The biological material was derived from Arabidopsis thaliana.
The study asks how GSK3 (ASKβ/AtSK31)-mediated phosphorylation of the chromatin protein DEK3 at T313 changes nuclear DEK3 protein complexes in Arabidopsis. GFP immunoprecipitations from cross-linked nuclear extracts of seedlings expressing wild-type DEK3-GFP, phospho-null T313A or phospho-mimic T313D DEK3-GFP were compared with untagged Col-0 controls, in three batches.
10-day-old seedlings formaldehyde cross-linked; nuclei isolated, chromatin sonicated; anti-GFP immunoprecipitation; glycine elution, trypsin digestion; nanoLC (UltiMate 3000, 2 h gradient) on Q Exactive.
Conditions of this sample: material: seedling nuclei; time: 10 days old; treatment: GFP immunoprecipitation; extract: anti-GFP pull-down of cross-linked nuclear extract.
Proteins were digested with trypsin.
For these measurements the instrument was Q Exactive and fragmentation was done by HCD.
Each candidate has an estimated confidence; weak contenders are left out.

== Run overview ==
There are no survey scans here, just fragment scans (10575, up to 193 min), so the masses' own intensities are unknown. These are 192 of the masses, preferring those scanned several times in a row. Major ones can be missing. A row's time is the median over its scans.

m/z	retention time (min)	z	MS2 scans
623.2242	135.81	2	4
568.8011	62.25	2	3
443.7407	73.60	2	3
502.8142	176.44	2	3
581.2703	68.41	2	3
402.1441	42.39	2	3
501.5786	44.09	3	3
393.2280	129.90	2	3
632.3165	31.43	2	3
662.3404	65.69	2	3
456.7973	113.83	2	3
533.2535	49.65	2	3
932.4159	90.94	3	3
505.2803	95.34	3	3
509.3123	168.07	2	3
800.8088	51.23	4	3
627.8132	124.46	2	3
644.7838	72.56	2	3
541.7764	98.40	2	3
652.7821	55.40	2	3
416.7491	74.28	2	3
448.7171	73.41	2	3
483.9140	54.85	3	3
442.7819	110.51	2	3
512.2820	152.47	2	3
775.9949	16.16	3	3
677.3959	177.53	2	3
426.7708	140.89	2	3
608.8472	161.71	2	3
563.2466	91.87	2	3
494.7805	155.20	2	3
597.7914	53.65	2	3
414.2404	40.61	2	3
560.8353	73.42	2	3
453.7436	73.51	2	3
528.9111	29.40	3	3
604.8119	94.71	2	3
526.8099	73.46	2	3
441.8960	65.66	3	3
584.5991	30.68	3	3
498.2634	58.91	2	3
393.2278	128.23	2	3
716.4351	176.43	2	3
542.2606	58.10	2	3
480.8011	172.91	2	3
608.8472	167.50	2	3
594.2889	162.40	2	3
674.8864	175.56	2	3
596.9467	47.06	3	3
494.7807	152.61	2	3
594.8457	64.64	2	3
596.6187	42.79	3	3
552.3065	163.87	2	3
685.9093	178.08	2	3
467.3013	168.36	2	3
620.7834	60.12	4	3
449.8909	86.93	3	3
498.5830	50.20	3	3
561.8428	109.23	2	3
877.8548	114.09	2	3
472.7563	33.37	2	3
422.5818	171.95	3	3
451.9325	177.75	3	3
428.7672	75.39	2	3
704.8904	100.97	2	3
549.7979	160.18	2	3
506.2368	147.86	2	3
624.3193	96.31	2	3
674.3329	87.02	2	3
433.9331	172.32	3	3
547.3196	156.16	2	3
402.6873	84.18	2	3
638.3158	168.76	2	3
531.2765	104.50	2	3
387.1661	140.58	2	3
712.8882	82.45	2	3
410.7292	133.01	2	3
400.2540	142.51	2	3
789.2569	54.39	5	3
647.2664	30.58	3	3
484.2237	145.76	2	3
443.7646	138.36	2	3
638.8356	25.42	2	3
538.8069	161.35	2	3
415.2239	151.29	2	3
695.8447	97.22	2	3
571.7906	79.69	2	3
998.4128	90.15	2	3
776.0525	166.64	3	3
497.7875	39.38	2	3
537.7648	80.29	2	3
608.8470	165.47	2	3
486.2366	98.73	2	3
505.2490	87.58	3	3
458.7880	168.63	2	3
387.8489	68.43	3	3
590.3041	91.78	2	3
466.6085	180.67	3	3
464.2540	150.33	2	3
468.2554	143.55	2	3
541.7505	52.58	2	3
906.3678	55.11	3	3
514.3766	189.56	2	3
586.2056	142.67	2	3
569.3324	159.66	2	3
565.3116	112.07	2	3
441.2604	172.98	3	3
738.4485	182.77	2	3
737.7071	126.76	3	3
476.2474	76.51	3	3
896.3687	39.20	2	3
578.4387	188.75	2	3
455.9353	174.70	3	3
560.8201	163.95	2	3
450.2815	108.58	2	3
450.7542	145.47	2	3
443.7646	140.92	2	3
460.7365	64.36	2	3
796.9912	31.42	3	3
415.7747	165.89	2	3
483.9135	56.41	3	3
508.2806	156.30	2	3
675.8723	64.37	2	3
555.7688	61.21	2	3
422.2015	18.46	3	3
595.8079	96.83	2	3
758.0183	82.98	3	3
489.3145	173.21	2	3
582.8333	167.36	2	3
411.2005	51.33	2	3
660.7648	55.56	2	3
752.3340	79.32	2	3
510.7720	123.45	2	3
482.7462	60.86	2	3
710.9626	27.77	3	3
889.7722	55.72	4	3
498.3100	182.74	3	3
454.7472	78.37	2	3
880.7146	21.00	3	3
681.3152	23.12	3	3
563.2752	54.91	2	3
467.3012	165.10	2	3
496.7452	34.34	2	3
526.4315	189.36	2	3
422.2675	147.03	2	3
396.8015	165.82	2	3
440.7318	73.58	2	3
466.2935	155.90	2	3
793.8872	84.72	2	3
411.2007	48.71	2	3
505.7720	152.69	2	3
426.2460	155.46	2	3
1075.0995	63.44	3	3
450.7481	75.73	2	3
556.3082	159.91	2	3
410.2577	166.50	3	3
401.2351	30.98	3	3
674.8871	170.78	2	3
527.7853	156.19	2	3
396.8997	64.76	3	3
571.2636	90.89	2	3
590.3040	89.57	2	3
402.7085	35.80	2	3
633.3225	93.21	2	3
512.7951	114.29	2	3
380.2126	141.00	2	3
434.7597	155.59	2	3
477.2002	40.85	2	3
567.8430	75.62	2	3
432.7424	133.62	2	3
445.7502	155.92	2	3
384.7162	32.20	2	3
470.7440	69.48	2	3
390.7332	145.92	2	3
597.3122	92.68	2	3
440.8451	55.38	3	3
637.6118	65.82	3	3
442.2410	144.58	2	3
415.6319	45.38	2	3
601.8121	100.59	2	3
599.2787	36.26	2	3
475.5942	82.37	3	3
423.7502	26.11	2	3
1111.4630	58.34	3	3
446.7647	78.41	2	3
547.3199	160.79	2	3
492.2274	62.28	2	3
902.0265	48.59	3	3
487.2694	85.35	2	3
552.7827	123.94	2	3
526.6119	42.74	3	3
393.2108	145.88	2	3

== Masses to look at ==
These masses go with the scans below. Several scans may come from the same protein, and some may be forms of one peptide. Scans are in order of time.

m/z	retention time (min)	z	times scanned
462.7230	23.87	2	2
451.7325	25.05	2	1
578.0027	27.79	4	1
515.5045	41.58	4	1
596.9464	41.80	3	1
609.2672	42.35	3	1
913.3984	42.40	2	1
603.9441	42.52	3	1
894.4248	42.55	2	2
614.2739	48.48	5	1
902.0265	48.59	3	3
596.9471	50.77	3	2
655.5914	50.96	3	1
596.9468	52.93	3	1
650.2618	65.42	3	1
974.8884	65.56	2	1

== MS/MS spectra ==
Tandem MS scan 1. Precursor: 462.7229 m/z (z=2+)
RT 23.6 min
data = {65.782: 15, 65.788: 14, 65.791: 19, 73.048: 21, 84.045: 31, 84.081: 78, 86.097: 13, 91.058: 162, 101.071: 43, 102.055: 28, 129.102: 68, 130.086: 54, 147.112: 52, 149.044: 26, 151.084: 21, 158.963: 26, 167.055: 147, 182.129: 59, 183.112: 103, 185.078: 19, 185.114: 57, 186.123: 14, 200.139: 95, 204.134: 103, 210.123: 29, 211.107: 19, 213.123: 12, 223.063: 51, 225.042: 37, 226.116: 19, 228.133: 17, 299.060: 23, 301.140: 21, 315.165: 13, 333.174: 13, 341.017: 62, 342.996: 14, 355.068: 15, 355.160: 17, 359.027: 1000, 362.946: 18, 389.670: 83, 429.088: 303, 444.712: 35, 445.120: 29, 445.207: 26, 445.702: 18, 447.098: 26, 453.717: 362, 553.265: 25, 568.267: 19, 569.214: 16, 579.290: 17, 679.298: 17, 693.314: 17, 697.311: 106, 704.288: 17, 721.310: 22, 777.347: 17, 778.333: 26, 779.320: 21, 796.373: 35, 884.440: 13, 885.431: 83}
Annotated peaks: {"147.112": "y1", "204.134": "y2", "333.174": "y3", "697.311": "y6", "796.373": "y7", "228.133": "b2", "721.310": "b6", "778.333": "b7", "129.102": "y1-H2O", "130.086": "y1-NH3", "186.123": "y2-H2O", "315.165": "y3-H2O", "679.298": "y6-H2O", "210.123": "b2-H2O", "211.107": "b2-NH3", "704.288": "b6-NH3", "101.071": "a1", "200.139": "a2", "693.314": "a6", "453.717": "precursor-H2O++", "84.045": "immonium E-H2O", "84.081": "immonium K-NH3", "102.055": "immonium E"}
Interpretation: QVENVEGK and a sodium ion in place of a proton (+21.982 Da), position not fixed by the fragments 0.90

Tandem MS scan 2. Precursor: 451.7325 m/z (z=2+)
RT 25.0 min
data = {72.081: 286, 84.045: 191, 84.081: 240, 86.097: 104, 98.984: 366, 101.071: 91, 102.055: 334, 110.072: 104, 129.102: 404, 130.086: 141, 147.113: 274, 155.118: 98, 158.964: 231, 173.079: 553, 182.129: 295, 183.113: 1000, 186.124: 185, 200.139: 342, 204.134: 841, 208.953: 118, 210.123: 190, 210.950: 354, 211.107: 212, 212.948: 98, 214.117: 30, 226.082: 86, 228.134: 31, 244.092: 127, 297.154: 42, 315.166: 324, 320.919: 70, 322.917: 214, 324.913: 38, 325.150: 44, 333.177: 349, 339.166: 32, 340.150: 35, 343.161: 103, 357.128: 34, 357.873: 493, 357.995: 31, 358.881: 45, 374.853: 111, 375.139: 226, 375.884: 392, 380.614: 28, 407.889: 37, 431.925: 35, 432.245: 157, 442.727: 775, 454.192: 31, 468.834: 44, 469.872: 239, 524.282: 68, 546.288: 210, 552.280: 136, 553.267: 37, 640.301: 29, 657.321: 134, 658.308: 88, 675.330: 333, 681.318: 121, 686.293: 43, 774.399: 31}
Relative to scan 1, the neutral mass is about 21.98 Da lighter. The peaks in common include that scan's b2, y1, y2 and y3. Moved by the same mass: scan 1's y6 to 675.330, y7 to 774.399.
Annotated peaks: {"147.113": "y1", "204.134": "y2", "333.177": "y3", "432.245": "y4", "546.288": "y5", "675.330": "y6", "774.399": "y7", "228.134": "b2", "129.102": "y1-H2O", "130.086": "y1-NH3", "186.124": "y2-H2O", "315.166": "y3-H2O", "657.321": "y6-H2O", "658.308": "y6-NH3", "210.123": "b2-H2O", "211.107": "b2-NH3", "339.166": "b3-H2O", "340.150": "b3-NH3", "454.192": "b4-NH3", "552.280": "b5-H2O", "553.267": "b5-NH3", "681.318": "b6-H2O", "101.071": "a1", "200.139": "a2", "442.727": "precursor-H2O++", "214.117": "int. NV", "226.082": "int. EN-H2O", "244.092": "int. EN", "325.150": "int. VEN-H2O", "343.161": "int. VEN", "72.081": "immonium V", "84.045": "immonium E-H2O", "84.081": "immonium K-NH3", "102.055": "immonium E"}
Interpretation: QVENVEGK 0.99

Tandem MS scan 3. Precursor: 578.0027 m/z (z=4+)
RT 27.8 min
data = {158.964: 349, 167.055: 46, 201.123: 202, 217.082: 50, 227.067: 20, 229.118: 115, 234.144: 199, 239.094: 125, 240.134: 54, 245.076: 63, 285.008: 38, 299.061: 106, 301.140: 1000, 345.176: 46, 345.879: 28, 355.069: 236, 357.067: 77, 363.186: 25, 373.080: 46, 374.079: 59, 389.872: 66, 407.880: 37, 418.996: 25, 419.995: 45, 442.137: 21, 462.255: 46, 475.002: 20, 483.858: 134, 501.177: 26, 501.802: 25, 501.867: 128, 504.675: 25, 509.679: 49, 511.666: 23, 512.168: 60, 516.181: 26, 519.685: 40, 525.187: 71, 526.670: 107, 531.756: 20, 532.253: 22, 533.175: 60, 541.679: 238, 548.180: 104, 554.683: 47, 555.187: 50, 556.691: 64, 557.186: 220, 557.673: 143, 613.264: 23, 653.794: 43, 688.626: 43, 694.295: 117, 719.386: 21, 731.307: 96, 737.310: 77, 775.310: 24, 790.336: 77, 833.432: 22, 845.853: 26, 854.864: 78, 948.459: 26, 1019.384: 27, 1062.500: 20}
Annotated peaks: {"234.144": "y2", "363.186": "y3", "462.255": "y4", "719.386": "y6", "833.432": "y7", "948.459": "y8", "1062.500": "y9", "531.756": "y9++", "653.794": "y11++", "790.336": "y14++", "854.864": "y15++", "694.295": "y18+++", "737.310": "y19+++", "229.118": "b2", "301.140": "b5++", "345.176": "y3-H2O", "845.853": "y15-H2O++", "201.123": "a2", "532.253": "y9++ isotope"}
Interpretation: VEDEKEGSEDENDNEKVESK 0.99

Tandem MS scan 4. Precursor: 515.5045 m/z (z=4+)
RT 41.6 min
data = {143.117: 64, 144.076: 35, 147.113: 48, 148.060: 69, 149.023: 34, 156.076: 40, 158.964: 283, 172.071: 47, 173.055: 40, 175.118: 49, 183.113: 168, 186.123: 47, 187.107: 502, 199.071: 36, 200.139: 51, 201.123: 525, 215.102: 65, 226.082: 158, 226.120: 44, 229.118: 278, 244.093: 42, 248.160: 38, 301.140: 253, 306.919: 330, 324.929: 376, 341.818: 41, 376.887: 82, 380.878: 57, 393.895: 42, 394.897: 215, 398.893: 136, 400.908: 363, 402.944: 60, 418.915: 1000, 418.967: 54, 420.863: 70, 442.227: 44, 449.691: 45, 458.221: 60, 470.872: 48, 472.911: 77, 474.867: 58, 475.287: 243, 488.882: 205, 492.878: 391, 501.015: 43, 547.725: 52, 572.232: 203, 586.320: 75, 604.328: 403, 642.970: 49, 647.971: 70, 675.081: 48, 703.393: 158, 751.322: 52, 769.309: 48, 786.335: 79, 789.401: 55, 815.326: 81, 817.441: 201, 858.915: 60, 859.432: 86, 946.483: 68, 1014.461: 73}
Annotated peaks: {"147.113": "y1", "475.287": "y4", "604.328": "y5", "703.393": "y6", "817.441": "y7", "946.483": "y8", "858.915": "y15++", "229.118": "b2", "586.320": "y5-H2O", "201.123": "a2", "442.227": "int. VENV", "458.221": "int. EGK[Methyl]E"}
Interpretation: VENGDENKQVENVEGK[Methyl]EK 0.55; alternatively VENGDENKQVENVEGKE[Methyl]K 0.30

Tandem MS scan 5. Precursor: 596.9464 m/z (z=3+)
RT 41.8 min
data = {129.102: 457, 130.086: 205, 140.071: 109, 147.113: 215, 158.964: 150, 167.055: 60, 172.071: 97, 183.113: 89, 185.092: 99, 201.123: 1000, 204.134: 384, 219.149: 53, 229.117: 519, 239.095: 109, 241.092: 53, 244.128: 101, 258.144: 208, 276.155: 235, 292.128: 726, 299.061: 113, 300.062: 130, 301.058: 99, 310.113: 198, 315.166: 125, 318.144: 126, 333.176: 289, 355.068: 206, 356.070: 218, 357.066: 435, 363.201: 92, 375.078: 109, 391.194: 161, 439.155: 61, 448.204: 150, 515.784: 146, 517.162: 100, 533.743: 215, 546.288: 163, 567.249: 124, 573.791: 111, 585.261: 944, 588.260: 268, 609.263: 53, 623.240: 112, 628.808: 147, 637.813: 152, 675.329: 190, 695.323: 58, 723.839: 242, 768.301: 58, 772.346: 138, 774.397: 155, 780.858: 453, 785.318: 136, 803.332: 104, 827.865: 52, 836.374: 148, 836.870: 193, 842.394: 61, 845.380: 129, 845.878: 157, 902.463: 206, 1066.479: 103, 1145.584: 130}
Relative to scan 2, the neutral mass is about 886.37 Da heavier. The peaks in common include scan 2's y1, y2, y3, y5, y6 and y7.
Annotated peaks: {"147.113": "y1", "204.134": "y2", "333.176": "y3", "546.288": "y5", "675.329": "y6", "774.397": "y7", "902.463": "y8", "515.784": "y9++", "1145.584": "y10", "637.813": "y11++", "695.323": "y12++", "723.839": "y13++", "780.858": "y14++", "845.380": "y15++", "229.117": "b2", "129.102": "y1-H2O", "130.086": "y1-NH3", "628.808": "y11-H2O++", "772.346": "y14-NH3++", "836.374": "y15-H2O++", "836.870": "y15-NH3++", "201.123": "a2", "315.166": "a3", "172.071": "int. NG", "244.128": "int. N[Deamidated]K", "845.878": "y15++ isotope"}
Interpretation: VENGDEN[Deamidated]KQVENVEGK 0.98

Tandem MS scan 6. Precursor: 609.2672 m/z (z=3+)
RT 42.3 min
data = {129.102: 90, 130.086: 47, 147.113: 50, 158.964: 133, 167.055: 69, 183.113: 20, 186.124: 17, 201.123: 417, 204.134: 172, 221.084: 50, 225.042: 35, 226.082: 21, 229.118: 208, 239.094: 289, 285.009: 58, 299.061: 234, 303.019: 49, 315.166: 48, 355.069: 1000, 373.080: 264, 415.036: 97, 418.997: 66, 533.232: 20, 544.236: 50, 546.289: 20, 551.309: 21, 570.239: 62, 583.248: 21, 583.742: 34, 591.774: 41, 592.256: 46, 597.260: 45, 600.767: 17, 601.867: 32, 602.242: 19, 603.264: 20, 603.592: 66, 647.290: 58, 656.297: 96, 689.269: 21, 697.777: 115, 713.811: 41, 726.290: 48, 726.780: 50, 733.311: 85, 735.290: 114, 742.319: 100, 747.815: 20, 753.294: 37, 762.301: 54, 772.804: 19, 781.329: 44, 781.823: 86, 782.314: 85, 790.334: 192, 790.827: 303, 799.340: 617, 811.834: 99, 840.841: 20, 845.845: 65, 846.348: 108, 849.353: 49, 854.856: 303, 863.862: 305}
Compared with scan 5, this peptide measures about 36.96 Da heavier. Shared peaks include that scan's b2, y1, y2 and y5. Moved by the same mass, divided by the ion's charge: scan 5's y11++ to 656.297, y12++ to 713.811, y13++ to 742.319, y14++ to 799.340, y15++ to 863.862.
Annotated peaks: {"147.113": "y1", "204.134": "y2", "546.289": "y5", "591.774": "y10++", "656.297": "y11++", "713.811": "y12++", "742.319": "y13++", "799.340": "y14++", "533.232": "y14+++", "863.862": "y15++", "229.118": "b2", "697.777": "b12++", "811.834": "b14++", "129.102": "y1-H2O", "130.086": "y1-NH3", "186.124": "y2-H2O", "647.290": "y11-H2O++", "733.311": "y13-H2O++", "790.334": "y14-H2O++", "790.827": "y14-NH3++", "854.856": "y15-H2O++", "689.269": "b12-NH3++", "201.123": "a2", "315.166": "a3", "603.264": "precursor-H2O+++", "603.592": "precursor-NH3+++"}
Interpretation: VENGDENKQVENVEGK + a calcium ion in place of two protons (+37.947 Da) (site open) 0.90

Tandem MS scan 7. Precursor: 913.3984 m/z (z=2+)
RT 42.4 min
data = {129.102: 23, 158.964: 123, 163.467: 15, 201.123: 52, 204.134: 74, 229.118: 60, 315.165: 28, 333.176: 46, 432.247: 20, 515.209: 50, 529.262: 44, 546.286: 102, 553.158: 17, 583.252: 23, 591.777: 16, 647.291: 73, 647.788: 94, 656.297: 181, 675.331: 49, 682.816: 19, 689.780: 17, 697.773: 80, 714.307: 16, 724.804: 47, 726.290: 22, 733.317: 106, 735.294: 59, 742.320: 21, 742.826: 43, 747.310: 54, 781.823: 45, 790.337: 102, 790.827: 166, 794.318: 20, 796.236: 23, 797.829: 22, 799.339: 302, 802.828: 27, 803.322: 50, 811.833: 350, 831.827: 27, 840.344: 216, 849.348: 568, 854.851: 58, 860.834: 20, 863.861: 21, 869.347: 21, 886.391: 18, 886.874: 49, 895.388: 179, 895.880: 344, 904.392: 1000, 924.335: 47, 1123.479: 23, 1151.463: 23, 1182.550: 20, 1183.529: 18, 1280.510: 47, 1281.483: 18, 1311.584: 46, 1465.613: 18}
Annotated peaks: none made
Interpretation: no confident match

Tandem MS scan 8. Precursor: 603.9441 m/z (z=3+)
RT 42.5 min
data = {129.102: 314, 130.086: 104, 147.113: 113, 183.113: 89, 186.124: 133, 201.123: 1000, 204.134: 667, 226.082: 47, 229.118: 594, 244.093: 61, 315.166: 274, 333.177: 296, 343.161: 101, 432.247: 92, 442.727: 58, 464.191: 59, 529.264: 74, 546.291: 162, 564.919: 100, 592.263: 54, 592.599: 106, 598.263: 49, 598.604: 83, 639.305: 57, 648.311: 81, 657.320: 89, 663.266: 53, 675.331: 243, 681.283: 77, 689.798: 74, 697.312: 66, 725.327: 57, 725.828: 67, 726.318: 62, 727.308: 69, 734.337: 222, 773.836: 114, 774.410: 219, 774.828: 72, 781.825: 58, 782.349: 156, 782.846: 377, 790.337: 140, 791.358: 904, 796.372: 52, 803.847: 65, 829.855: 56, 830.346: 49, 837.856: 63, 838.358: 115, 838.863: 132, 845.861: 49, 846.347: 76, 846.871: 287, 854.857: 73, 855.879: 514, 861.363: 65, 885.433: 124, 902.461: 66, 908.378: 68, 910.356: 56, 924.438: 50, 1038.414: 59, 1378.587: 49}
Against scan 1, the neutral mass is about 885.38 Da heavier. Recurring here: that scan's y1, y2 and y3.
Annotated peaks: {"147.113": "y1", "204.134": "y2", "333.177": "y3", "432.247": "y4", "546.291": "y5", "675.331": "y6", "774.410": "y7", "902.461": "y8", "648.311": "y11++", "734.337": "y13++", "791.358": "y14++", "855.879": "y15++", "229.118": "b2", "343.161": "b3", "908.378": "b8", "1378.587": "b12", "689.798": "b12++", "803.847": "b14++", "129.102": "y1-H2O", "130.086": "y1-NH3", "186.124": "y2-H2O", "529.264": "y5-NH3", "657.320": "y6-H2O", "885.433": "y8-NH3", "442.727": "y8-H2O++", "639.305": "y11-H2O++", "697.312": "y12-NH3++", "725.327": "y13-H2O++", "725.828": "y13-NH3++", "782.349": "y14-H2O++", "782.846": "y14-NH3++", "846.871": "y15-H2O++", "681.283": "b12-NH3++", "201.123": "a2", "315.166": "a3", "598.263": "precursor-NH3+++", "226.082": "int. EN-H2O", "244.093": "int. EN"}
Interpretation: VENGDENKQVENVEGK, carrying a sodium ion in place of a proton (+21.982 Da) at an undetermined site 0.90

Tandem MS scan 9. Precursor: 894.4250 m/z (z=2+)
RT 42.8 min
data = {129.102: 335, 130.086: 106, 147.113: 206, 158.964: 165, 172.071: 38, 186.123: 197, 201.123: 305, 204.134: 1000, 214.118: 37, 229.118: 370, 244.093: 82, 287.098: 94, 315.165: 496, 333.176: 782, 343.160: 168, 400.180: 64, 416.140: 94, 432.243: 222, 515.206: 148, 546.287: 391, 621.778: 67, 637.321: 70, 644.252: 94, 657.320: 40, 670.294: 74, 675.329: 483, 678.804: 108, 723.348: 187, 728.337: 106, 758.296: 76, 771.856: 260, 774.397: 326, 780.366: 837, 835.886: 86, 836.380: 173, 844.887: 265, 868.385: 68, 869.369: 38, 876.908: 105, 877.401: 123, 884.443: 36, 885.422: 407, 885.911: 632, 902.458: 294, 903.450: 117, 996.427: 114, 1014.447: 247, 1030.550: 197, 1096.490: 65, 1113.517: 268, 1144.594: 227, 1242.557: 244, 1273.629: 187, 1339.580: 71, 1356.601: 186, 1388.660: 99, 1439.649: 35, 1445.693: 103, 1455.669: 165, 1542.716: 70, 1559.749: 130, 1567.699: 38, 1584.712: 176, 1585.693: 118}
Relative to scan 5, this peptide measures about 0.98 Da lighter. Recurring here: scan 5's b2, y1, y2, y3, y5, y6, y7 and y8. Moved by the same mass, divided by the ion's charge: that scan's y10 to 1144.594, y11++ to 637.321, y13++ to 723.348, y14++ to 780.366, y15++ to 844.887.
Annotated peaks: {"147.113": "y1", "204.134": "y2", "333.176": "y3", "432.243": "y4", "546.287": "y5", "675.329": "y6", "774.397": "y7", "902.458": "y8", "1030.550": "y9", "1144.594": "y10", "1273.629": "y11", "637.321": "y11++", "1388.660": "y12", "1445.693": "y13", "723.348": "y13++", "780.366": "y14++", "844.887": "y15++", "229.118": "b2", "343.160": "b3", "400.180": "b4", "515.206": "b5", "644.252": "b6", "758.296": "b7", "1014.447": "b9", "1113.517": "b10", "1242.557": "b11", "621.778": "b11++", "1356.601": "b12", "678.804": "b12++", "1455.669": "b13", "728.337": "b13++", "1584.712": "b14", "129.102": "y1-H2O", "130.086": "y1-NH3", "186.123": "y2-H2O", "657.320": "y6-H2O", "884.443": "y8-H2O", "771.856": "y14-NH3++", "835.886": "y15-H2O++", "836.380": "y15-NH3++", "868.385": "b8-H2O", "869.369": "b8-NH3", "996.427": "b9-H2O", "1096.490": "b10-NH3", "1339.580": "b12-NH3", "670.294": "b12-NH3++", "201.123": "a2", "315.165": "a3", "885.422": "precursor-H2O++", "885.911": "precursor-NH3++", "172.071": "int. NG", "214.118": "int. NV", "244.093": "int. EN", "287.098": "int. NGD", "416.140": "int. ENGD"}
Interpretation: VENGDENKQVENVEGK 0.99

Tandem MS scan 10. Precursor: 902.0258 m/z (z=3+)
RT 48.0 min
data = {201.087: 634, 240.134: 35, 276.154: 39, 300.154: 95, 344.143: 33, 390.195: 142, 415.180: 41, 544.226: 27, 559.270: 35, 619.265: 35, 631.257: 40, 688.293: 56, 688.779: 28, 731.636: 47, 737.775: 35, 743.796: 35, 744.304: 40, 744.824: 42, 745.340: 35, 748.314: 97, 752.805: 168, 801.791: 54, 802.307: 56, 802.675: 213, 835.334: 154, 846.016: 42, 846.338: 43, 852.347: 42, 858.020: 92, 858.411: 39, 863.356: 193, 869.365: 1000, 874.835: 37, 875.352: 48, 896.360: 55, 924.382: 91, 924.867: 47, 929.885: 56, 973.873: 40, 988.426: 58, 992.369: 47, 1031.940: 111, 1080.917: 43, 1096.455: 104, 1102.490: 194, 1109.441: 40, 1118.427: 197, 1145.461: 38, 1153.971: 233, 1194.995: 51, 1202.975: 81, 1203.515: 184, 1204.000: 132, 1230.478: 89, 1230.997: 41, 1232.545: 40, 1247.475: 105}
Annotated peaks: {"276.154": "y2", "390.195": "y3", "619.265": "y5", "748.314": "y6", "992.369": "y8", "801.791": "y13++", "1080.917": "y18++", "1145.461": "y19++", "1202.975": "y20++", "802.307": "y20+++", "835.334": "y21+++", "201.087": "b2", "300.154": "b3", "415.180": "b4", "544.226": "b5", "631.257": "b6", "858.411": "b8", "1102.490": "b10", "744.824": "b13++", "1118.427": "y10-H3PO4", "1247.475": "y11-H3PO4", "688.293": "y12-H3PO4++", "752.805": "y13-H3PO4++", "874.835": "y15-H3PO4++", "924.382": "y16-H3PO4++", "988.426": "y17-H3PO4++", "1031.940": "y18-H3PO4++", "1096.455": "y19-H3PO4++", "1153.971": "y20-H3PO4++", "1203.515": "y21-H3PO4++", "929.885": "b17-H3PO4++", "1230.478": "b22-H3PO4++", "869.365": "precursor-H3PO4+++", "896.360": "precursor-NH3+++", "344.143": "int. EVD"}
Interpretation: AEVDESKVEDEKEGS[Phospho]EDENDNEK 0.98

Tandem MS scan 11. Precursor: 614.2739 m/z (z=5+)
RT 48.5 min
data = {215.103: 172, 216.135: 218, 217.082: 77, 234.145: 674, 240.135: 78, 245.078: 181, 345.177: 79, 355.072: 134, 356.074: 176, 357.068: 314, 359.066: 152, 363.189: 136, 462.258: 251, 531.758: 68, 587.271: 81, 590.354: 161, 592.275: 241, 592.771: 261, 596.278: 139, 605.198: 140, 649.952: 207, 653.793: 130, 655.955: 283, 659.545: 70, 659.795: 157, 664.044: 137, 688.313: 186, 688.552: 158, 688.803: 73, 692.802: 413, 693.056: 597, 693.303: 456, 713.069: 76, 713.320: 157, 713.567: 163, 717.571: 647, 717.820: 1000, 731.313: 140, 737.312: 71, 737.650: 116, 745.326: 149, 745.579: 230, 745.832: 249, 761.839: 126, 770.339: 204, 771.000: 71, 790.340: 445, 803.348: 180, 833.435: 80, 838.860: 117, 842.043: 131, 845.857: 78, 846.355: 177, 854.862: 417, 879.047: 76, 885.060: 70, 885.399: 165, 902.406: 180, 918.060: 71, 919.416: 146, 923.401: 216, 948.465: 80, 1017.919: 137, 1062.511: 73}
Relative to scan 3, the neutral mass is about 758.35 Da heavier. Recurring here: scan 3's y7, y8, y9, y9++, y11++, y14++, y15++ and y19+++.
Annotated peaks: {"234.145": "y2", "363.189": "y3", "462.258": "y4", "590.354": "y5", "833.435": "y7", "948.465": "y8", "1062.511": "y9", "531.758": "y9++", "596.278": "y10++", "653.793": "y11++", "761.839": "y13++", "790.340": "y14++", "854.862": "y15++", "655.955": "y17+++", "737.312": "y19+++", "770.339": "y20+++", "842.043": "y22+++", "885.060": "y23+++", "923.401": "y24+++", "216.135": "y2-H2O", "345.177": "y3-H2O", "587.271": "y10-H2O++", "845.857": "y15-H2O++", "846.355": "y15-NH3++", "737.650": "y19+++ isotope", "885.399": "y23+++ isotope"}
Interpretation: AEVDESKVEDEKEGSEDENDNEKVESK 0.99

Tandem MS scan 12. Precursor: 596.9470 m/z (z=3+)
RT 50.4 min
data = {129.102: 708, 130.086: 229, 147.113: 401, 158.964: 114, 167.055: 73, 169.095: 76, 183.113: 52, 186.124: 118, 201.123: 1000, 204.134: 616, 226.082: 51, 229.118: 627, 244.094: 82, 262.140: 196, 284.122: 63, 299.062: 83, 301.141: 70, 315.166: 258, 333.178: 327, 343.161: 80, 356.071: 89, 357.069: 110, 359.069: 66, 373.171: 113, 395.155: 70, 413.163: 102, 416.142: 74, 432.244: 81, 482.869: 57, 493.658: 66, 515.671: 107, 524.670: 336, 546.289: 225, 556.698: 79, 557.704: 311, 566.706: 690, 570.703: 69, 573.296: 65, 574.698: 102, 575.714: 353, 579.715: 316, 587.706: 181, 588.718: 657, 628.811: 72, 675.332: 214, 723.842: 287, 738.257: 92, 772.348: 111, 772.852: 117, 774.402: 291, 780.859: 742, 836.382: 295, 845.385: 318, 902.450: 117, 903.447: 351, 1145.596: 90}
Same precursor as scan 5, but 9 min later. A modification may sit on another residue here, which would move the fragments between the two sites. Shared peaks include scan 5's y3, y5, y6, y7, y10, y13++, y14++ and y15++.
Annotated peaks: {"147.113": "y1", "204.134": "y2", "333.178": "y3", "432.244": "y4", "546.289": "y5", "675.332": "y6", "774.402": "y7", "903.447": "y8", "1145.596": "y10", "573.296": "y10++", "723.842": "y13++", "780.859": "y14++", "845.385": "y15++", "229.118": "b2", "343.161": "b3", "129.102": "y1-H2O", "130.086": "y1-NH3", "186.124": "y2-H2O", "628.811": "y11-H2O++", "772.348": "y14-NH3++", "836.382": "y15-H2O++", "201.123": "a2", "315.166": "a3", "226.082": "int. EN-H2O", "244.094": "int. EN", "416.142": "int. ENGD", "772.852": "y14-NH3++ isotope"}
Interpretation: VENGDENKQ[Deamidated]VENVEGK 0.80; alternatively VENGDEN[Deamidated]KQVENVEGK 0.15

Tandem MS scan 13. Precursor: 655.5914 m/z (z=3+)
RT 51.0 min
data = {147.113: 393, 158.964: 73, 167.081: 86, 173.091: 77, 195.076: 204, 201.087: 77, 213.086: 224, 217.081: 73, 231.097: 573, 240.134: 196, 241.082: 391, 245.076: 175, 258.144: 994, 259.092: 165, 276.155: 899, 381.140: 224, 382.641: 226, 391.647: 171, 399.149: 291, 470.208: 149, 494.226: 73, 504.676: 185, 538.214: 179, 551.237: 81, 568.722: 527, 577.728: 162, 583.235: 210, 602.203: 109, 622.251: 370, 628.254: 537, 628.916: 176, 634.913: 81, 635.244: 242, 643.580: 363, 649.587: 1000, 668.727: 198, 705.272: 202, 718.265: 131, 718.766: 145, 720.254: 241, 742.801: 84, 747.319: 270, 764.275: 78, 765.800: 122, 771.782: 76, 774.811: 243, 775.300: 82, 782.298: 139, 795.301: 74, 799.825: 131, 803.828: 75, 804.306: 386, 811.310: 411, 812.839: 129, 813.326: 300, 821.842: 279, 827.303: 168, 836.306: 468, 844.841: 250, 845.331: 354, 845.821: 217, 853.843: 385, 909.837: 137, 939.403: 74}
Annotated peaks: {"147.113": "y1", "276.155": "y2", "538.214": "y4", "811.310": "y7", "939.403": "y8", "470.208": "y8++", "668.727": "y11++", "718.265": "y12++", "774.811": "y13++", "853.843": "y15++", "259.092": "b2", "782.298": "b7", "577.728": "b10++", "909.837": "b16++", "258.144": "y2-H2O", "635.244": "y5-H2O", "747.319": "y7-CH4SO", "583.235": "y10-H2O++", "742.801": "y13-CH4SO++", "765.800": "y13-H2O++", "821.842": "y15-CH4SO++", "844.841": "y15-H2O++", "845.331": "y15-NH3++", "241.082": "b2-H2O", "399.149": "b4-H2O", "764.275": "b7-H2O", "568.722": "b10-H2O++", "705.272": "b13-H2O++", "836.306": "b15-H2O++", "231.097": "a2", "649.587": "precursor-H2O+++", "217.081": "int. TD", "245.076": "int. ED", "718.766": "y12++ isotope"}
Interpretation: EEGTLVDEDKGTDM[Oxidation]DEK + a calcium ion in place of two protons (+37.947 Da) (site open) 0.90

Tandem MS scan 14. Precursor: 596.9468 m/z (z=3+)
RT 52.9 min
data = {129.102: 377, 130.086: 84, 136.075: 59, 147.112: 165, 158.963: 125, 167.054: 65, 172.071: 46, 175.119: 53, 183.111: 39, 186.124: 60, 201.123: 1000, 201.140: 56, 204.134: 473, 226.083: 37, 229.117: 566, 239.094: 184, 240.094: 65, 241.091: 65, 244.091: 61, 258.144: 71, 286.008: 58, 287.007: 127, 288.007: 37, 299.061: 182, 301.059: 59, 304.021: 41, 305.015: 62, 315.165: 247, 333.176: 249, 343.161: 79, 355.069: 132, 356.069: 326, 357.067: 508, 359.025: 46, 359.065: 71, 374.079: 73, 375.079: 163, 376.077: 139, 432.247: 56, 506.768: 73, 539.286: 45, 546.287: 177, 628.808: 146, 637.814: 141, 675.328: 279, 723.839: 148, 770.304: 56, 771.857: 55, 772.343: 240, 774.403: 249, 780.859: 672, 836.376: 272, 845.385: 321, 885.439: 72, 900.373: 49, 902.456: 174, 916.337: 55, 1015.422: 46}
Same precursor as scan 5, but 11 min later. Recurring here: scan 5's y5, y6, y7, y8, y11++, y13++, y14++ and y15++.
Annotated peaks: {"147.112": "y1", "204.134": "y2", "333.176": "y3", "432.247": "y4", "546.287": "y5", "675.328": "y6", "774.403": "y7", "902.456": "y8", "637.814": "y11++", "723.839": "y13++", "780.859": "y14++", "845.385": "y15++", "229.117": "b2", "343.161": "b3", "1015.422": "b9", "129.102": "y1-H2O", "130.086": "y1-NH3", "186.124": "y2-H2O", "506.768": "y9-H2O++", "628.808": "y11-H2O++", "771.857": "y14-H2O++", "772.343": "y14-NH3++", "836.376": "y15-H2O++", "201.123": "a2", "315.165": "a3", "172.071": "int. NG", "226.083": "int. EN-H2O", "244.091": "int. EN"}
Interpretation: VENGDEN[Deamidated]KQVENVEGK 0.95

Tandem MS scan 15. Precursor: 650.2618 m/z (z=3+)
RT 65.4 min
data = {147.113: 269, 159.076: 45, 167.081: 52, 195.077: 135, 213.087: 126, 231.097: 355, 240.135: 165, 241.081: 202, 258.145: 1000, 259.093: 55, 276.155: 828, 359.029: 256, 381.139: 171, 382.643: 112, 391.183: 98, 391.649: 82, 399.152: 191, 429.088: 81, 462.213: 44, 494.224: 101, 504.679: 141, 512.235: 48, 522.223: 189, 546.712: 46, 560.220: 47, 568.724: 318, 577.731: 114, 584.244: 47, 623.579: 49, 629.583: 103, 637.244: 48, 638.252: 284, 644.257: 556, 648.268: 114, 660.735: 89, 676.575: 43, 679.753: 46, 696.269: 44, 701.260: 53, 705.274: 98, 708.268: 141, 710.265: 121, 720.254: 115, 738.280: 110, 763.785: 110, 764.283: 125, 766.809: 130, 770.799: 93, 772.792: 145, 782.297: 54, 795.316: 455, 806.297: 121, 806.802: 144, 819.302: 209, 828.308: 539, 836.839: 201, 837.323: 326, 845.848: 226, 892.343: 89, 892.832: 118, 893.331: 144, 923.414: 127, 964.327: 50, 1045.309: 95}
Against scan 13, the neutral mass is about 15.99 Da lighter. The peaks in common include that scan's b2, b7, b10++, y1 and y2. Moved by the same mass, divided by the ion's charge: scan 13's y4 to 522.223, y7 to 795.316, y8 to 923.414, y8++ to 462.213, y11++ to 660.735.
Annotated peaks: {"147.113": "y1", "276.155": "y2", "391.183": "y3", "522.223": "y4", "637.244": "y5", "795.316": "y7", "923.414": "y8", "462.213": "y8++", "584.244": "y10++", "660.735": "y11++", "710.265": "y12++", "766.809": "y13++", "845.848": "y15++", "259.093": "b2", "782.297": "b7", "577.731": "b10++", "837.323": "b15++", "258.145": "y2-H2O", "701.260": "y12-H2O++", "836.839": "y15-H2O++", "241.081": "b2-H2O", "399.152": "b4-H2O", "512.235": "b5-H2O", "764.283": "b7-H2O", "893.331": "b8-H2O", "568.724": "b10-H2O++", "705.274": "b13-H2O++", "770.799": "b14-H2O++", "828.308": "b15-H2O++", "892.832": "b16-H2O++", "231.097": "a2", "644.257": "precursor-H2O+++", "159.076": "int. GT"}
Interpretation: EEGTLVDEDKGTDMDEK + a potassium ion in place of a proton (+37.956 Da) (site open) 0.90

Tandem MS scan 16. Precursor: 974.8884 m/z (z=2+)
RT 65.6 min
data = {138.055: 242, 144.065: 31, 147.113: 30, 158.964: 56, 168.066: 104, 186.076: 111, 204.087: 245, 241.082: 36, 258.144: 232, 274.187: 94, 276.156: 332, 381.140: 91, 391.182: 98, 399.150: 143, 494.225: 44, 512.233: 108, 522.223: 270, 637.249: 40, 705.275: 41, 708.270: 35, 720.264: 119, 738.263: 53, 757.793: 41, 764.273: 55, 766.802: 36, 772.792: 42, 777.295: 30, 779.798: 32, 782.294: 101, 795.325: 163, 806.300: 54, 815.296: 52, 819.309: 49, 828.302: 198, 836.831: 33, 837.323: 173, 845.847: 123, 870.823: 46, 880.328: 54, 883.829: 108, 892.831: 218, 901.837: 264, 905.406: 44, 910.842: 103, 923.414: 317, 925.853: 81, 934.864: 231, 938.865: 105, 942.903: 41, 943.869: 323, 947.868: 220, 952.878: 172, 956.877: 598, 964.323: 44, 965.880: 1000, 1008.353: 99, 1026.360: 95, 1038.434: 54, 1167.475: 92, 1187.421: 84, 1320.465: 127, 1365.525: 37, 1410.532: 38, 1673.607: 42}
Same neutral mass as scan 15, at another charge and at about the same time. The peaks in common include scan 15's y2, y3, y4, y5, y7, y8, y13++ and y15++.
Annotated peaks: {"147.113": "y1", "276.156": "y2", "391.182": "y3", "522.223": "y4", "637.249": "y5", "795.325": "y7", "923.414": "y8", "1038.434": "y9", "1167.475": "y10", "1320.465": "y11", "766.802": "y13++", "845.847": "y15++", "782.294": "b7", "1026.360": "b9", "779.798": "b14++", "1673.607": "b15", "837.323": "b15++", "901.837": "b16++", "258.144": "y2-H2O", "777.295": "y7-H2O", "905.406": "y8-H2O", "836.831": "y15-H2O++", "241.082": "b2-H2O", "399.150": "b4-H2O", "512.233": "b5-H2O", "764.273": "b7-H2O", "1008.353": "b9-H2O", "1410.532": "b13-NH3", "705.275": "b13-H2O++", "828.302": "b15-H2O++", "892.831": "b16-H2O++", "965.880": "precursor-H2O++"}
Interpretation: EEGTLVDEDKGTDMDEK with a potassium ion in place of a proton (+37.956 Da) (unlocalised) 0.90

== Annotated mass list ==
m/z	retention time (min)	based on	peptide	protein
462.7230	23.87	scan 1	QVENVEGK, carrying a sodium ion in place of a proton (+21.982 Da) at an undetermined site	DEK3
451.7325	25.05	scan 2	QVENVEGK	DEK3
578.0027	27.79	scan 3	VEDEKEGSEDENDNEKVESK	DEK3
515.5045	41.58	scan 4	VENGDENKQVENVEGK[Methyl]EK (site uncertain)	DEK3
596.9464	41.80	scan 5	VENGDEN[Deamidated]KQVENVEGK	DEK3
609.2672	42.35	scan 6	VENGDENKQVENVEGK with a calcium ion in place of two protons (+37.947 Da); the site is not settled	DEK3
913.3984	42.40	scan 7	no label	-
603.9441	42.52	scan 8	VENGDENKQVENVEGK, carrying a sodium ion in place of a proton (+21.982 Da) at an undetermined site	DEK3
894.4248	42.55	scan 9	VENGDENKQVENVEGK	DEK3
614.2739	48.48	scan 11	AEVDESKVEDEKEGSEDENDNEKVESK	DEK3
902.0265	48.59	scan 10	AEVDESKVEDEKEGS[Phospho]EDENDNEK	DEK3
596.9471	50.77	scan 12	VENGDENKQ[Deamidated]VENVEGK (site uncertain)	DEK3
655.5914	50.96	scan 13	EEGTLVDEDKGTDM[Oxidation]DEK plus a calcium ion in place of two protons (+37.947 Da), site not determined	DEK3
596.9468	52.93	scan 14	VENGDEN[Deamidated]KQVENVEGK	DEK3
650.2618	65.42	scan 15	EEGTLVDEDKGTDMDEK and a potassium ion in place of a proton (+37.956 Da), position not fixed by the fragments	DEK3
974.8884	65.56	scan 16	EEGTLVDEDKGTDMDEK plus a potassium ion in place of a proton (+37.956 Da), site not determined	DEK3

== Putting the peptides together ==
- Scans 1, 2, 3, 4, 5, 6, 8, 9, 10, 11, 12, 13, 14, 15 and 16: 7 peptides of DEK domain-containing chromatin-associated protein 3 (DEK3, Q9SUA1). These scans cover residues 183-217 and 233-259 of its 763 residues.